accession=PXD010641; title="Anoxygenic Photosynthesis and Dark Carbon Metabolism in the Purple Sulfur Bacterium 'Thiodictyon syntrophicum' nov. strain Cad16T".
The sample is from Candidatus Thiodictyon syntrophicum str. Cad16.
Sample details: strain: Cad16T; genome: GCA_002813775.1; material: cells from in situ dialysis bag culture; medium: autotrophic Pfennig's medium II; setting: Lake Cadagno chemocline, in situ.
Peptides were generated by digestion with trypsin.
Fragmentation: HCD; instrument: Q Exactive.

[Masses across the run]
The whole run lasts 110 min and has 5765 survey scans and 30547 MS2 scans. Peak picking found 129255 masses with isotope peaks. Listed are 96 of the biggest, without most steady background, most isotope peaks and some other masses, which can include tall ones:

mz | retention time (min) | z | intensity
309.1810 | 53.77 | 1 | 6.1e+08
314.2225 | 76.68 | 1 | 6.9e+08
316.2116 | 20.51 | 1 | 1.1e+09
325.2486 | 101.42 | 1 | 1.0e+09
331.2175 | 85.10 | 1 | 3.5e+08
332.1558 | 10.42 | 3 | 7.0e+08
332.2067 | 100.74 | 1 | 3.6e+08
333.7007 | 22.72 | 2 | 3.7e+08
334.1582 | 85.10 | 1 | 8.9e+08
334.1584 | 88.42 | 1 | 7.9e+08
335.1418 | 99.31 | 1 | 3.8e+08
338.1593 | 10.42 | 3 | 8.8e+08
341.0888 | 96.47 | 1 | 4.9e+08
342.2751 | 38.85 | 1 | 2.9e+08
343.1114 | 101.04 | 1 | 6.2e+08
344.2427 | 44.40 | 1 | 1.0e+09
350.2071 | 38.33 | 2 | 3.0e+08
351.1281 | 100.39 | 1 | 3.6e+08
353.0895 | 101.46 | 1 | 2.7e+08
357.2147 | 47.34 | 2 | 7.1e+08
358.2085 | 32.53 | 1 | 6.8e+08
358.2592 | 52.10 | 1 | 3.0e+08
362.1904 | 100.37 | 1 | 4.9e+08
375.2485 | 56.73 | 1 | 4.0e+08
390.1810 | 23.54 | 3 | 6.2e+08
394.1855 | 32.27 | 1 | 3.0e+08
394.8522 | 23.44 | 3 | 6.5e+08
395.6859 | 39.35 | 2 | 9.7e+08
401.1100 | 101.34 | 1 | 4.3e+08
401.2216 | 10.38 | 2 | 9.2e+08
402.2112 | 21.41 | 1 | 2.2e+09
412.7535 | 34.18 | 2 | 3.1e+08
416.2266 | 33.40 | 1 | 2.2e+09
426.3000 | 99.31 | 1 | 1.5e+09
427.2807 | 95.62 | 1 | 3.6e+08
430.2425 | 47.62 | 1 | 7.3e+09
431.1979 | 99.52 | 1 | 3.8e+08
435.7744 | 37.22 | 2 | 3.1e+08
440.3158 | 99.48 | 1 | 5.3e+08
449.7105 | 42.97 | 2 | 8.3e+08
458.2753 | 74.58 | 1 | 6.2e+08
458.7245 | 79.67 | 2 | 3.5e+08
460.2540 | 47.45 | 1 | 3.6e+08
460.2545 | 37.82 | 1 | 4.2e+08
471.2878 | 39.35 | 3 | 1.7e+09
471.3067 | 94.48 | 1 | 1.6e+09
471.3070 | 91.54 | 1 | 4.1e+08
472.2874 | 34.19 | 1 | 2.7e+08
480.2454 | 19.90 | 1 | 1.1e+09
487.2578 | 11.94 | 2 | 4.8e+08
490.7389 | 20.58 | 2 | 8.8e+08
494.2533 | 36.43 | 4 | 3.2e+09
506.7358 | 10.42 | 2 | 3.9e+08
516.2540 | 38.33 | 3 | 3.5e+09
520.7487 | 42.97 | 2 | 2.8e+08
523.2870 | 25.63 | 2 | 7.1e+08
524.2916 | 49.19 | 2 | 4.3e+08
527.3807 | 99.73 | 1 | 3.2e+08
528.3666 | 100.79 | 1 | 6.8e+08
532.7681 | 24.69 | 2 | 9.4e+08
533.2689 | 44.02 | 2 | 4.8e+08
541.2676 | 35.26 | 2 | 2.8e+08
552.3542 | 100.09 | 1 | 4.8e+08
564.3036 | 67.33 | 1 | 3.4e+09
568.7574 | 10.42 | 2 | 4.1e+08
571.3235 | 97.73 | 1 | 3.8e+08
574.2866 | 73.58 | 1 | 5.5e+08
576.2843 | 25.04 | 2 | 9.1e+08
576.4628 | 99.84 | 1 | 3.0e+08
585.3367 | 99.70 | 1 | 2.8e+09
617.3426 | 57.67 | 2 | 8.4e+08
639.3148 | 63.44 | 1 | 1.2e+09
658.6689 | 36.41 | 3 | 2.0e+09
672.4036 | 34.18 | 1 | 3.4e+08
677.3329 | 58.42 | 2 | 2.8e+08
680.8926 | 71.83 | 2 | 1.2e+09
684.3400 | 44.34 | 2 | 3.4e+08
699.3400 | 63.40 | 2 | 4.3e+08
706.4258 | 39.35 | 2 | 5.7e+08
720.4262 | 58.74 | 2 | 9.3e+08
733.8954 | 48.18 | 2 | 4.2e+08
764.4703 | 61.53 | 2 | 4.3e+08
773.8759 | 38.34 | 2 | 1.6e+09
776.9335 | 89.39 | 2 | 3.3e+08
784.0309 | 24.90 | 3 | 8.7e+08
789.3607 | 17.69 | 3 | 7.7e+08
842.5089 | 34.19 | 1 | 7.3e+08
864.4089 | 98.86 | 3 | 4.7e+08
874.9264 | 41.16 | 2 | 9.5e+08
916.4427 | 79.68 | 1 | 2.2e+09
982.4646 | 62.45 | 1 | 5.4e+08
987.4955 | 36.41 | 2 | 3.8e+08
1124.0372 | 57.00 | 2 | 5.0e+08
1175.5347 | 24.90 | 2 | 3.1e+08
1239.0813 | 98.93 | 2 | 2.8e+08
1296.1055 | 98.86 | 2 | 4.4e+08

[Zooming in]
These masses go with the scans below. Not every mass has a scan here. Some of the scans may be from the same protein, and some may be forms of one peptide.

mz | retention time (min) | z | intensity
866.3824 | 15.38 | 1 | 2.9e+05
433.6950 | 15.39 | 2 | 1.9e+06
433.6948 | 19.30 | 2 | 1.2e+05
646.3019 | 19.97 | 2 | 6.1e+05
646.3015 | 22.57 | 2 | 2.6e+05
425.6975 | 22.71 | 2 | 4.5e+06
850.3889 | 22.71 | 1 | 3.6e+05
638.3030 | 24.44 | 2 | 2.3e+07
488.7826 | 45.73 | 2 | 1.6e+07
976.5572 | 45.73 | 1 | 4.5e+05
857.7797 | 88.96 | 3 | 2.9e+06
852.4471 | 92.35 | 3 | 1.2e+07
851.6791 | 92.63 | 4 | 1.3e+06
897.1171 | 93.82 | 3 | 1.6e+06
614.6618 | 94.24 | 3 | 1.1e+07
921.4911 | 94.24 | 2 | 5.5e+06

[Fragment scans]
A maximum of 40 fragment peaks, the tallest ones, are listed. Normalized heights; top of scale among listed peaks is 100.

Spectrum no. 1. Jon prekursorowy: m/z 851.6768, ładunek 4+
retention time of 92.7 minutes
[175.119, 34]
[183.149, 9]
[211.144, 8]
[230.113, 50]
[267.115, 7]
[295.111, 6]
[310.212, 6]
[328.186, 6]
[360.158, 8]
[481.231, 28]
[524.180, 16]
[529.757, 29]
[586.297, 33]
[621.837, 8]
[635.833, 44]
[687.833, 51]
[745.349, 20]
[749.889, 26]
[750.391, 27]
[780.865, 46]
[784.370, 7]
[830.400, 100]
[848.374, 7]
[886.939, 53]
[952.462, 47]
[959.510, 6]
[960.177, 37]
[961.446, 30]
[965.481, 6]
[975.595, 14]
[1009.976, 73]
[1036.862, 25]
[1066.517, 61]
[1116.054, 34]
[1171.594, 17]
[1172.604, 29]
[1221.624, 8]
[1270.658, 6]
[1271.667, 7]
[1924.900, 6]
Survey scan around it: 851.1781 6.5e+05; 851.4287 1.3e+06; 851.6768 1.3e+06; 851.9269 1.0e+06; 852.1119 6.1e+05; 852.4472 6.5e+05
Interpretation: M(ox)FNDPARLPIVIDMIVADTQEERQEALDR via the M+2 peak, probability 99%
Protein: Pyruvate, phosphate dikinase (THSYN_04510, A0A2K8U4G1, Candidatus Thiodictyon)
Ion assignments:
[175.119, 34] <y1>
[183.149, 9] <internal LP-CO>
[211.144, 8] <internal LP>
[230.113, 50] <internal TQ>
[267.115, 7] <a2>
[295.111, 6] <b2>
[310.212, 6] <internal PIV>
[328.186, 6] <internal VID>
[360.158, 8] <internal IDM>
[481.231, 28] <b8++>
[524.180, 16] <b4>
[529.757, 29] <b9++>
[586.297, 33] <b10++>
[621.837, 8] <unknown>
[635.833, 44] <b11++>
[687.833, 51] <y11++>
[745.349, 20] <y12++>
[749.889, 26] <b13++>
[750.391, 27] <b13++ isotope>
[780.865, 46] <y13++>
[784.370, 7] <b7-CH4SO>
[830.400, 100] <y14++>
[848.374, 7] <b7>
[886.939, 53] <y15++>
[952.462, 47] <y16++>
[959.510, 6] <unknown>
[960.177, 37] <y25+++>
[961.446, 30] <b8>
[965.481, 6] <unknown>
[975.595, 14] <unknown>
[1009.976, 73] <y17++>
[1036.862, 25] <unknown>
[1066.517, 61] <y18++>
[1116.054, 34] <y19++>
[1171.594, 17] <b10>
[1172.604, 29] <b10 isotope>
[1221.624, 8] <unknown>
[1270.658, 6] <b11>
[1271.667, 7] <b11 isotope>
[1924.900, 6] <unknown>

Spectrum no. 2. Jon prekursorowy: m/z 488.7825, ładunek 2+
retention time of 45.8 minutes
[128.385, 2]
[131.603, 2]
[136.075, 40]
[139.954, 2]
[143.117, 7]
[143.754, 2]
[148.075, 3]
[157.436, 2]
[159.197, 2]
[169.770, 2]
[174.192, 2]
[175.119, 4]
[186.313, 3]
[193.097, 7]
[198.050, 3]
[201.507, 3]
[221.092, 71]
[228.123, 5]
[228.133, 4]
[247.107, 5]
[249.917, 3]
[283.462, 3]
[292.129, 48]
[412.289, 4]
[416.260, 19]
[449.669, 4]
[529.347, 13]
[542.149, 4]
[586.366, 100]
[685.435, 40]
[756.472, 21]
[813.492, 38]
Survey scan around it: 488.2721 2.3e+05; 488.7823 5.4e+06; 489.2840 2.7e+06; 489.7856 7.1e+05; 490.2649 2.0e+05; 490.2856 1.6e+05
Interpretation: YGAVGIGLAR, probability 99%
Protein: Pyruvate, phosphate dikinase (THSYN_04510, A0A2K8U4G1, Candidatus Thiodictyon)
Ion assignments:
[128.385, 2] <unknown>
[131.603, 2] <unknown>
[136.075, 40] <Y immonium>
[139.954, 2] <unknown>
[143.117, 7] <unknown>
[143.754, 2] <unknown>
[148.075, 3] <unknown>
[157.436, 2] <unknown>
[159.197, 2] <unknown>
[169.770, 2] <unknown>
[174.192, 2] <unknown>
[175.119, 4] <y1>
[186.313, 3] <unknown>
[193.097, 7] <a2>
[198.050, 3] <unknown>
[201.507, 3] <unknown>
[221.092, 71] <b2>
[228.123, 5] <unknown>
[228.133, 4] <internal GAV>
[247.107, 5] <unknown>
[249.917, 3] <unknown>
[283.462, 3] <unknown>
[292.129, 48] <b3>
[412.289, 4] <unknown>
[416.260, 19] <y4>
[449.669, 4] <unknown>
[529.347, 13] <y5>
[542.149, 4] <unknown>
[586.366, 100] <y6>
[685.435, 40] <y7>
[756.472, 21] <y8>
[813.492, 38] <y9>

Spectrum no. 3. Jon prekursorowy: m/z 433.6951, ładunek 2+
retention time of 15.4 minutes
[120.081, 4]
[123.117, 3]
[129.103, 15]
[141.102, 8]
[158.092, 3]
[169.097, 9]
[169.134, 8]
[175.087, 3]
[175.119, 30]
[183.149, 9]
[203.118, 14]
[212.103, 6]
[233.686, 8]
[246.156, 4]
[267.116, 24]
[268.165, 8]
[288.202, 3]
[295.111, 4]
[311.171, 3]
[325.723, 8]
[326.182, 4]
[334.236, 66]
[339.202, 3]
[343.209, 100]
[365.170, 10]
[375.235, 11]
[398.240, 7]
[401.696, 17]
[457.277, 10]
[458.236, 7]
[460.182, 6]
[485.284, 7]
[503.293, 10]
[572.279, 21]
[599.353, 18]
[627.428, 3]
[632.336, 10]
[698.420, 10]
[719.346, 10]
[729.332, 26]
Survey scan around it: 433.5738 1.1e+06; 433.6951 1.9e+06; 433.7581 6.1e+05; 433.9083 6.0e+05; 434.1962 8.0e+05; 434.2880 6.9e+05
Interpretation: M(ox)FNDPAR, probability 99%
Protein: Pyruvate, phosphate dikinase (THSYN_04510, A0A2K8U4G1, Candidatus Thiodictyon)
Ion assignments:
[120.081, 4] <F immonium>
[123.117, 3] <unknown>
[129.103, 15] <unknown>
[141.102, 8] <unknown>
[158.092, 3] <y1-NH3>
[169.097, 9] <unknown>
[169.134, 8] <unknown>
[175.087, 3] <unknown>
[175.119, 30] <y1>
[183.149, 9] <unknown>
[203.118, 14] <unknown>
[212.103, 6] <unknown>
[233.686, 8] <unknown>
[246.156, 4] <y2>
[267.116, 24] <a2>
[268.165, 8] <unknown>
[288.202, 3] <unknown>
[295.111, 4] <b2>
[311.171, 3] <unknown>
[325.723, 8] <unknown>
[326.182, 4] <y3-NH3>
[334.236, 66] <unknown>
[339.202, 3] <unknown>
[343.209, 100] <y3>
[365.170, 10] <unknown>
[375.235, 11] <unknown>
[398.240, 7] <unknown>
[401.696, 17] <precursor-CH4SO++>
[457.277, 10] <unknown>
[458.236, 7] <y4>
[460.182, 6] <b4-CH4SO>
[485.284, 7] <unknown>
[503.293, 10] <unknown>
[572.279, 21] <y5>
[599.353, 18] <unknown>
[627.428, 3] <unknown>
[632.336, 10] <unknown>
[698.420, 10] <unknown>
[719.346, 10] <y6>
[729.332, 26] <unknown>
Likely co-fragmented peptide: APVAAPAAAK/2 at m/z 433.76, with b2 169.097, b3 268.165, b4 339.202, y5 457.277, y7 599.353, y8 698.420

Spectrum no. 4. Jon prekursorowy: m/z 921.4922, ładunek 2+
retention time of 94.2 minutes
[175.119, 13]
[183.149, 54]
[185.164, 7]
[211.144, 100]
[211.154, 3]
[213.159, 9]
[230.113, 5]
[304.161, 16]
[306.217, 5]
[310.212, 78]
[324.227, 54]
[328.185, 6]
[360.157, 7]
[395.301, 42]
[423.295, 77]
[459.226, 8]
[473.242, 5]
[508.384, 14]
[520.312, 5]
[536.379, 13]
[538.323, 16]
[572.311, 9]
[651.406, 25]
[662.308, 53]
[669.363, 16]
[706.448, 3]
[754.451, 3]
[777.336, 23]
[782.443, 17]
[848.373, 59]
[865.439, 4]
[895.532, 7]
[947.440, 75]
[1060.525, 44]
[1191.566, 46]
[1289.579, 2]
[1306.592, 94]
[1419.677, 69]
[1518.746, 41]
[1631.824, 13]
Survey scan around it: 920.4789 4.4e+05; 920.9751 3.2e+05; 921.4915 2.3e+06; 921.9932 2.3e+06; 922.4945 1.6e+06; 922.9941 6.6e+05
Interpretation: LPIVIDMIVADTQEER, probability 99%
Protein: Pyruvate, phosphate dikinase (THSYN_04510, A0A2K8U4G1, Candidatus Thiodictyon)
Ion assignments:
[175.119, 13] <y1>
[183.149, 54] <a2>
[185.164, 7] <internal IV-CO>
[211.144, 100] <b2>
[211.154, 3] <unknown>
[213.159, 9] <internal IV>
[230.113, 5] <internal TQ>
[304.161, 16] <y2>
[306.217, 5] <b3-H2O>
[310.212, 78] <internal PIV>
[324.227, 54] <b3>
[328.185, 6] <internal VID>
[360.157, 7] <internal IDM>
[395.301, 42] <a4>
[423.295, 77] <b4>
[459.226, 8] <internal VIDM>
[473.242, 5] <internal IDMI>
[508.384, 14] <a5>
[520.312, 5] <unknown>
[536.379, 13] <b5>
[538.323, 16] <internal PIVID>
[572.311, 9] <unknown>
[651.406, 25] <b6>
[662.308, 53] <y5>
[669.363, 16] <internal PIVIDM>
[706.448, 3] <unknown>
[754.451, 3] <a7>
[777.336, 23] <y6>
[782.443, 17] <b7>
[848.373, 59] <y7>
[865.439, 4] <unknown>
[895.532, 7] <b8>
[947.440, 75] <y8>
[1060.525, 44] <y9>
[1191.566, 46] <y10>
[1289.579, 2] <unknown>
[1306.592, 94] <y11>
[1419.677, 69] <y12>
[1518.746, 41] <y13>
[1631.824, 13] <y14>

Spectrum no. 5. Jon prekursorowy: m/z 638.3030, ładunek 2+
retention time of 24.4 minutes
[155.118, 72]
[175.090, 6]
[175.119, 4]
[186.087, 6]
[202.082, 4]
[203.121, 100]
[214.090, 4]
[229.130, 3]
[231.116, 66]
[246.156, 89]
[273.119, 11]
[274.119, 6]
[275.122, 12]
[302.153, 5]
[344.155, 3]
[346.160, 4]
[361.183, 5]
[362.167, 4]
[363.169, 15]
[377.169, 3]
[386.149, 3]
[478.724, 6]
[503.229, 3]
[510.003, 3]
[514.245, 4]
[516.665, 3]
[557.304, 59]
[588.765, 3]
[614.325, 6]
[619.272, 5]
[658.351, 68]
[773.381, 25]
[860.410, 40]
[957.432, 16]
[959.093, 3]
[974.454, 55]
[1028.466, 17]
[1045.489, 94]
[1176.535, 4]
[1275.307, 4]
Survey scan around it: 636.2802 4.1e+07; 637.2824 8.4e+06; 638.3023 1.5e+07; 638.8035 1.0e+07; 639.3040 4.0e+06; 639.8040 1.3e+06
Interpretation: VMANSDTPVDAR, probability 99%
Protein: Pyruvate, phosphate dikinase (THSYN_04510, A0A2K8U4G1, Candidatus Thiodictyon)
Ion assignments:
[155.118, 72] <unknown>
[175.090, 6] <unknown>
[175.119, 4] <y1>
[186.087, 6] <internal AN>
[202.082, 4] <internal NS>
[203.121, 100] <a2>
[214.090, 4] <unknown>
[229.130, 3] <y2-NH3>
[231.116, 66] <b2>
[246.156, 89] <y2>
[273.119, 11] <internal ANS>
[274.119, 6] <unknown>
[275.122, 12] <unknown>
[302.153, 5] <b3>
[344.155, 3] <y3-NH3>
[346.160, 4] <unknown>
[361.183, 5] <y3>
[362.167, 4] <unknown>
[363.169, 15] <unknown>
[377.169, 3] <unknown>
[386.149, 3] <unknown>
[478.724, 6] <y9-H2O++>
[503.229, 3] <b5>
[510.003, 3] <unknown>
[514.245, 4] <y10-H2O++>
[516.665, 3] <unknown>
[557.304, 59] <y5>
[588.765, 3] <y11++>
[614.325, 6] <unknown>
[619.272, 5] <unknown>
[658.351, 68] <y6>
[773.381, 25] <y7>
[860.410, 40] <y8>
[957.432, 16] <y9-NH3>
[959.093, 3] <unknown>
[974.454, 55] <y9>
[1028.466, 17] <y10-NH3>
[1045.489, 94] <y10>
[1176.535, 4] <y11>
[1275.307, 4] <unknown>

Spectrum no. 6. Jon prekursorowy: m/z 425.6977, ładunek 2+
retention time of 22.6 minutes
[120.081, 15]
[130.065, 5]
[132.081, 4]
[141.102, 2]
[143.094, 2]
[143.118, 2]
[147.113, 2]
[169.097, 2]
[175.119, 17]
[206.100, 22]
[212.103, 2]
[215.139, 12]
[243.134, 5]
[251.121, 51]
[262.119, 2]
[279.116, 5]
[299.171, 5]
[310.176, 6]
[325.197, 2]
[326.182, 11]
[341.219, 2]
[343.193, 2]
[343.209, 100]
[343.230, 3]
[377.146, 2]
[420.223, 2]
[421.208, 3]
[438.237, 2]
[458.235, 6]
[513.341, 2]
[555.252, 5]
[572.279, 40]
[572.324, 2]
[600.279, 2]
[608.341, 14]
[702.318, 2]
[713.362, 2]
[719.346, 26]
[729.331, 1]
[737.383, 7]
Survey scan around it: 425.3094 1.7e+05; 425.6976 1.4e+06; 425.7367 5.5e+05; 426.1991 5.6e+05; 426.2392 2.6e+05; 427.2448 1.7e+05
Against scan 3, the neutral mass is about 15.99 Da lighter. Recurring here: that scan's y1, y3, y4, y5 and y6. Shifted by that mass: scan 3's b2 to 279.116.
Interpretation: MFNDPAR, probability 99%
Protein: Pyruvate, phosphate dikinase (THSYN_04510, A0A2K8U4G1, Candidatus Thiodictyon)
Ion assignments:
[120.081, 15] <F immonium>
[130.065, 5] <unknown>
[132.081, 4] <unknown>
[141.102, 2] <internal PA-CO>
[143.094, 2] <unknown>
[143.118, 2] <unknown>
[147.113, 2] <unknown>
[169.097, 2] <internal PA>
[175.119, 17] <y1>
[206.100, 22] <unknown>
[212.103, 2] <unknown>
[215.139, 12] <unknown>
[243.134, 5] <unknown>
[251.121, 51] <a2>
[262.119, 2] <internal FN>
[279.116, 5] <b2>
[299.171, 5] <unknown>
[310.176, 6] <unknown>
[325.197, 2] <y3-H2O>
[326.182, 11] <y3-NH3>
[341.219, 2] <unknown>
[343.193, 2] <unknown>
[343.209, 100] <y3>
[343.230, 3] <unknown>
[377.146, 2] <internal FND>
[420.223, 2] <unknown>
[421.208, 3] <unknown>
[438.237, 2] <unknown>
[458.235, 6] <y4>
[513.341, 2] <unknown>
[555.252, 5] <y5-NH3>
[572.279, 40] <y5>
[572.324, 2] <unknown>
[600.279, 2] <unknown>
[608.341, 14] <unknown>
[702.318, 2] <y6-NH3>
[713.362, 2] <unknown>
[719.346, 26] <y6>
[729.331, 1] <unknown>
[737.383, 7] <unknown>

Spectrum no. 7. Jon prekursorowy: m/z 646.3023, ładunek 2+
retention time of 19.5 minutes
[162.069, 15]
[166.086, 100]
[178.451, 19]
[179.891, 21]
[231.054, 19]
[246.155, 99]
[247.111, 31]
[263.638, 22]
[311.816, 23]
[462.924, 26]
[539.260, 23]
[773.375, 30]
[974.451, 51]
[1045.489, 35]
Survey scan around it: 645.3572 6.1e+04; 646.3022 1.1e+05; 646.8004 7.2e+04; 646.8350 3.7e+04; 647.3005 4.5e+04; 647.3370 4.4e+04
Compared with scan 5, the neutral mass is about 16.00 Da heavier. Recurring here: that scan's y2, y7, y9 and y10. Moved by the same mass: scan 5's b2 to 247.111.
Interpretation: VM(ox)ANSDTPVDAR, probability 90%
Protein: Pyruvate, phosphate dikinase (THSYN_04510, A0A2K8U4G1, Candidatus Thiodictyon)
Ion assignments:
[162.069, 15] <unknown>
[166.086, 100] <unknown>
[178.451, 19] <unknown>
[179.891, 21] <unknown>
[231.054, 19] <unknown>
[246.155, 99] <y2>
[247.111, 31] <b2>
[263.638, 22] <unknown>
[311.816, 23] <unknown>
[462.924, 26] <unknown>
[539.260, 23] <unknown>
[773.375, 30] <y7>
[974.451, 51] <y9>
[1045.489, 35] <y10>

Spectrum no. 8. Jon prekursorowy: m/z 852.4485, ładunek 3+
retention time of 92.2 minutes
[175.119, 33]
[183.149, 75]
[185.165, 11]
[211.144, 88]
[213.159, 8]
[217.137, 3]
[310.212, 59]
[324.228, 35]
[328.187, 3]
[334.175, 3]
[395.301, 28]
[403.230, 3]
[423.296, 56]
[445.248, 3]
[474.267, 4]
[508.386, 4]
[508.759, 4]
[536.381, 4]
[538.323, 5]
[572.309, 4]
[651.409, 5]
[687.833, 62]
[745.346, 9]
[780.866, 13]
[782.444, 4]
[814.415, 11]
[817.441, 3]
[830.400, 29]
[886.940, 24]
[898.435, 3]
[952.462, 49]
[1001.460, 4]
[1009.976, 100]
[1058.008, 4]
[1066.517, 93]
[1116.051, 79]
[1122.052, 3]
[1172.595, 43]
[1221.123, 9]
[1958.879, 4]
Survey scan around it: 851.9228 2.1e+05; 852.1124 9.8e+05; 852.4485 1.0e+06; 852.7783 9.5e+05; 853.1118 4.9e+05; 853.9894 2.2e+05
Interpretation: LPIVIDMIVADTQEERQEALDR via the M+1 peak, probability 99%
Protein: Pyruvate, phosphate dikinase (THSYN_04510, A0A2K8U4G1, Candidatus Thiodictyon)
Ion assignments:
[175.119, 33] <y1>
[183.149, 75] <a2>
[185.165, 11] <internal IV-CO>
[211.144, 88] <b2>
[213.159, 8] <internal IV>
[217.137, 3] <unknown>
[310.212, 59] <internal PIV>
[324.228, 35] <b3>
[328.187, 3] <internal VID>
[334.175, 3] <unknown>
[395.301, 28] <a4>
[403.230, 3] <y3>
[423.296, 56] <b4>
[445.248, 3] <unknown>
[474.267, 4] <y4>
[508.386, 4] <a5>
[508.759, 4] <y8++>
[536.381, 4] <b5>
[538.323, 5] <internal PIVID>
[572.309, 4] <unknown>
[651.409, 5] <b6>
[687.833, 62] <y11++>
[745.346, 9] <y12++>
[780.866, 13] <y13++>
[782.444, 4] <b7>
[814.415, 11] <y21+++>
[817.441, 3] <unknown>
[830.400, 29] <y14++>
[886.940, 24] <y15++>
[898.435, 3] <unknown>
[952.462, 49] <y16++>
[1001.460, 4] <y17-NH3++>
[1009.976, 100] <y17++>
[1058.008, 4] <y18-NH3++>
[1066.517, 93] <y18++>
[1116.051, 79] <y19++>
[1122.052, 3] <unknown>
[1172.595, 43] <y20++>
[1221.123, 9] <y21++>
[1958.879, 4] <unknown>

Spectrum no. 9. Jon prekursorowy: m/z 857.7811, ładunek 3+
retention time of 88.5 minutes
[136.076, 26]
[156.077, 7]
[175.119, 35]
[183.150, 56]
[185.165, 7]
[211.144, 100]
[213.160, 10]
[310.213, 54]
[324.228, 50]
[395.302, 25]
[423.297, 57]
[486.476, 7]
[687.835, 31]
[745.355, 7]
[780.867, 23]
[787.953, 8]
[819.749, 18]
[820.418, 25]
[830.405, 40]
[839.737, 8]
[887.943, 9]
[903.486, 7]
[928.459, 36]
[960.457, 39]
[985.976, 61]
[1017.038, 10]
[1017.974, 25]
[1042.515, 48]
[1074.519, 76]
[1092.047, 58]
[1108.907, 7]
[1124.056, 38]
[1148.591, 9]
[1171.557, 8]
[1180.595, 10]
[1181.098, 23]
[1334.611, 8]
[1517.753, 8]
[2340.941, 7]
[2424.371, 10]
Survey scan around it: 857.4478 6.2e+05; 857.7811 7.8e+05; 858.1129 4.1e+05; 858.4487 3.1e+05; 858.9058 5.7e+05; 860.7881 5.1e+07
Interpretation: LPIVIDM(ox)IVADTQEERQEALDR via the M+1 peak, probability 90%
Protein: Pyruvate, phosphate dikinase (THSYN_04510, A0A2K8U4G1, Candidatus Thiodictyon)
Ion assignments:
[136.076, 26] <unknown>
[156.077, 7] <unknown>
[175.119, 35] <y1>
[183.150, 56] <a2>
[185.165, 7] <internal IV-CO>
[211.144, 100] <b2>
[213.160, 10] <internal IV>
[310.213, 54] <internal PIV>
[324.228, 50] <b3>
[395.302, 25] <a4>
[423.297, 57] <b4>
[486.476, 7] <unknown>
[687.835, 31] <y11++>
[745.355, 7] <y12++>
[780.867, 23] <y13++>
[787.953, 8] <unknown>
[819.749, 18] <y21+++>
[820.418, 25] <unknown>
[830.405, 40] <y14++>
[839.737, 8] <unknown>
[887.943, 9] <unknown>
[903.486, 7] <unknown>
[928.459, 36] <y16-CH4SO++>
[960.457, 39] <y16++>
[985.976, 61] <y17-CH4SO++>
[1017.038, 10] <unknown>
[1017.974, 25] <y17++>
[1042.515, 48] <y18-CH4SO++>
[1074.519, 76] <y18++>
[1092.047, 58] <y19-CH4SO++>
[1108.907, 7] <unknown>
[1124.056, 38] <y19++>
[1148.591, 9] <y20-CH4SO++>
[1171.557, 8] <unknown>
[1180.595, 10] <y20++>
[1181.098, 23] <y20++ isotope>
[1334.611, 8] <unknown>
[1517.753, 8] <unknown>
[2340.941, 7] <unknown>
[2424.371, 10] <unknown>

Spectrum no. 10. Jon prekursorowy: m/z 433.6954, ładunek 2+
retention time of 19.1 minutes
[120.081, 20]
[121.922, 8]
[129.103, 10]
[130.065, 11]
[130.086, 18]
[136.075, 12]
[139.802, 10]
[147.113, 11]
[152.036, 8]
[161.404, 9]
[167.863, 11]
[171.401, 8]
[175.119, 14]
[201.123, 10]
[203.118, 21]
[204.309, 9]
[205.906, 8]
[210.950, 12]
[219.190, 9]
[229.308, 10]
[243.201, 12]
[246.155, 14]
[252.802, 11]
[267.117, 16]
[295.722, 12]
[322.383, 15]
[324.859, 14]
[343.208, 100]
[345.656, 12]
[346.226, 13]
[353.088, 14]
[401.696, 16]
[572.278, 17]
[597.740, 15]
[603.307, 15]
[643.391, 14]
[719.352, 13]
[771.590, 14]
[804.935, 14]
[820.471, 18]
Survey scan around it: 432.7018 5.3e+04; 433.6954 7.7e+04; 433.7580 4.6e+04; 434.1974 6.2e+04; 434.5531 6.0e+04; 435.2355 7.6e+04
The same precursor as scan 3, but 4 min later. The peaks in common include that scan's y1, y2, y3, y5 and y6.
Interpretation: M(ox)FNDPAR, probability 99%
Protein: Pyruvate, phosphate dikinase (THSYN_04510, A0A2K8U4G1, Candidatus Thiodictyon)
Ion assignments:
[120.081, 20] <F immonium>
[121.922, 8] <unknown>
[129.103, 10] <unknown>
[130.065, 11] <unknown>
[130.086, 18] <unknown>
[136.075, 12] <unknown>
[139.802, 10] <unknown>
[147.113, 11] <unknown>
[152.036, 8] <unknown>
[161.404, 9] <unknown>
[167.863, 11] <unknown>
[171.401, 8] <unknown>
[175.119, 14] <y1>
[201.123, 10] <unknown>
[203.118, 21] <unknown>
[204.309, 9] <unknown>
[205.906, 8] <unknown>
[210.950, 12] <unknown>
[219.190, 9] <unknown>
[229.308, 10] <unknown>
[243.201, 12] <unknown>
[246.155, 14] <y2>
[252.802, 11] <unknown>
[267.117, 16] <a2>
[295.722, 12] <unknown>
[322.383, 15] <unknown>
[324.859, 14] <unknown>
[343.208, 100] <y3>
[345.656, 12] <unknown>
[346.226, 13] <unknown>
[353.088, 14] <unknown>
[401.696, 16] <precursor-CH4SO++>
[572.278, 17] <y5>
[597.740, 15] <unknown>
[603.307, 15] <unknown>
[643.391, 14] <unknown>
[719.352, 13] <y6>
[771.590, 14] <unknown>
[804.935, 14] <unknown>
[820.471, 18] <unknown>

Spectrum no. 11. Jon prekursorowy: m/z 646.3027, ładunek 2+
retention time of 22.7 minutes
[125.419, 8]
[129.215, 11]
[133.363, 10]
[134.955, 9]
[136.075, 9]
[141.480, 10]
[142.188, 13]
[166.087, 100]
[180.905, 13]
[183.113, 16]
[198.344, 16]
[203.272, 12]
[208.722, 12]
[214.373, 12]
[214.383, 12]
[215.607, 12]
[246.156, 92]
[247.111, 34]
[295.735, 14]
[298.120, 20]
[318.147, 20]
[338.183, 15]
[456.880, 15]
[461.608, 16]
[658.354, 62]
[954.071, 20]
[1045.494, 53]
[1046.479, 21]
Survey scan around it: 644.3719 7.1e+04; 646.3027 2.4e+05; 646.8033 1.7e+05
The same precursor as scan 7, but 3 min later. Shared peaks include scan 7's b2, y2 and y10.
Interpretation: VM(ox)ANSDTPVDAR, probability 90%
Protein: Pyruvate, phosphate dikinase (THSYN_04510, A0A2K8U4G1, Candidatus Thiodictyon)
Ion assignments:
[125.419, 8] <unknown>
[129.215, 11] <unknown>
[133.363, 10] <unknown>
[134.955, 9] <unknown>
[136.075, 9] <unknown>
[141.480, 10] <unknown>
[142.188, 13] <unknown>
[166.087, 100] <unknown>
[180.905, 13] <unknown>
[183.113, 16] <b2-CH4SO>
[198.344, 16] <unknown>
[203.272, 12] <unknown>
[208.722, 12] <unknown>
[214.373, 12] <unknown>
[214.383, 12] <unknown>
[215.607, 12] <unknown>
[246.156, 92] <y2>
[247.111, 34] <b2>
[295.735, 14] <unknown>
[298.120, 20] <unknown>
[318.147, 20] <b3>
[338.183, 15] <unknown>
[456.880, 15] <unknown>
[461.608, 16] <unknown>
[658.354, 62] <y6>
[954.071, 20] <unknown>
[1045.494, 53] <y10>
[1046.479, 21] <unknown>

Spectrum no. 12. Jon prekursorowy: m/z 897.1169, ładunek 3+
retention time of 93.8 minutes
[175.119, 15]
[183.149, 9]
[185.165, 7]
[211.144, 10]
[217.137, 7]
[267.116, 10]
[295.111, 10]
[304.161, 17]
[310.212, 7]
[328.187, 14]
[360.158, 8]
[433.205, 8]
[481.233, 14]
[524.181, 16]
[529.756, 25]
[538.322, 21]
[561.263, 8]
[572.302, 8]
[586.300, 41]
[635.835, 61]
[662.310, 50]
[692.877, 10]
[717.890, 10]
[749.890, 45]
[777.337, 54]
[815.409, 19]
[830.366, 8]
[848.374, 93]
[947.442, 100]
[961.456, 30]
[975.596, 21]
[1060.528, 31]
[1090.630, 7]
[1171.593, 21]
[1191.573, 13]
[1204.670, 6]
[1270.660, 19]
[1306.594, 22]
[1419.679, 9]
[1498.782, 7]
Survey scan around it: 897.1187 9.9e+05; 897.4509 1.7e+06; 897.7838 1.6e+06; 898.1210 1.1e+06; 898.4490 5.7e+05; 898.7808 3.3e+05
Against scan 4, this peptide measures about 847.36 Da heavier. Recurring here: that scan's y2, y5, y6, y8, y9, y10, y11 and y12. Shifted by that mass: that scan's b3 to 1171.593 (b10 here), b4 to 1270.660 (b11 here), b6 to 1498.782 (b13 here).
Interpretation: M(ox)FNDPARLPIVIDMIVADTQEER, probability 99%
Protein: Pyruvate, phosphate dikinase (THSYN_04510, A0A2K8U4G1, Candidatus Thiodictyon)
Ion assignments:
[175.119, 15] <y1>
[183.149, 9] <internal LP-CO>
[185.165, 7] <unknown>
[211.144, 10] <internal LP>
[217.137, 7] <unknown>
[267.116, 10] <a2>
[295.111, 10] <b2>
[304.161, 17] <y2>
[310.212, 7] <internal PIV>
[328.187, 14] <internal VID>
[360.158, 8] <internal IDM>
[433.205, 8] <y3>
[481.233, 14] <b8++>
[524.181, 16] <b4>
[529.756, 25] <b9++>
[538.322, 21] <internal PIVID>
[561.263, 8] <y4>
[572.302, 8] <unknown>
[586.300, 41] <b10++>
[635.835, 61] <b11++>
[662.310, 50] <y5>
[692.877, 10] <unknown>
[717.890, 10] <unknown>
[749.890, 45] <b13++>
[777.337, 54] <y6>
[815.409, 19] <b14++>
[830.366, 8] <b7-H2O>
[848.374, 93] <b7>
[947.442, 100] <y8>
[961.456, 30] <b8>
[975.596, 21] <unknown>
[1060.528, 31] <y9>
[1090.630, 7] <unknown>
[1171.593, 21] <b10>
[1191.573, 13] <y10>
[1204.670, 6] <unknown>
[1270.660, 19] <b11>
[1306.594, 22] <y11>
[1419.679, 9] <y12>
[1498.782, 7] <b13>

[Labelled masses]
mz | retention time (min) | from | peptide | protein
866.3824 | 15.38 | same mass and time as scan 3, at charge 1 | M(ox)FNDPAR | Pyruvate, phosphate dikinase (A0A2K8U4G1)
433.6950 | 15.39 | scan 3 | M(ox)FNDPAR | Pyruvate, phosphate dikinase (A0A2K8U4G1)
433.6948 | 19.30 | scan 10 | M(ox)FNDPAR | Pyruvate, phosphate dikinase (A0A2K8U4G1)
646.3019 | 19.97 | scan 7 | VM(ox)ANSDTPVDAR | Pyruvate, phosphate dikinase (A0A2K8U4G1)
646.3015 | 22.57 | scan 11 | VM(ox)ANSDTPVDAR | Pyruvate, phosphate dikinase (A0A2K8U4G1)
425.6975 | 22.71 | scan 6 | MFNDPAR | Pyruvate, phosphate dikinase (A0A2K8U4G1)
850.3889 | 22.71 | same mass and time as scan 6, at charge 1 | MFNDPAR | Pyruvate, phosphate dikinase (A0A2K8U4G1)
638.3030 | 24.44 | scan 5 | VMANSDTPVDAR | Pyruvate, phosphate dikinase (A0A2K8U4G1)
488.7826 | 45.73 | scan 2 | YGAVGIGLAR | Pyruvate, phosphate dikinase (A0A2K8U4G1)
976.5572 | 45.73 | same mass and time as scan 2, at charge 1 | YGAVGIGLAR | Pyruvate, phosphate dikinase (A0A2K8U4G1)
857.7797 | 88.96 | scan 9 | LPIVIDM(ox)IVADTQEERQEALDR via the M+1 peak | Pyruvate, phosphate dikinase (A0A2K8U4G1)
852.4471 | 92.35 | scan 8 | LPIVIDMIVADTQEERQEALDR via the M+1 peak | Pyruvate, phosphate dikinase (A0A2K8U4G1)
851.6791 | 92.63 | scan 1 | M(ox)FNDPARLPIVIDMIVADTQEERQEALDR via the M+2 peak | Pyruvate, phosphate dikinase (A0A2K8U4G1)
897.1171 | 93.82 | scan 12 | M(ox)FNDPARLPIVIDMIVADTQEER | Pyruvate, phosphate dikinase (A0A2K8U4G1)
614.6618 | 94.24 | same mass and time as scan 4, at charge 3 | LPIVIDMIVADTQEER | Pyruvate, phosphate dikinase (A0A2K8U4G1)
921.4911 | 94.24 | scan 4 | LPIVIDMIVADTQEER | Pyruvate, phosphate dikinase (A0A2K8U4G1)

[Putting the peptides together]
- Scans 1, 2, 3, 4, 5, 6, 7, 8, 9, 10, 11 and 12: 7 peptides of Pyruvate, phosphate dikinase (THSYN_04510, A0A2K8U4G1, Candidatus Thiodictyon). These scans cover residues 541-552, 557-566 and 570-598 of its 925 residues.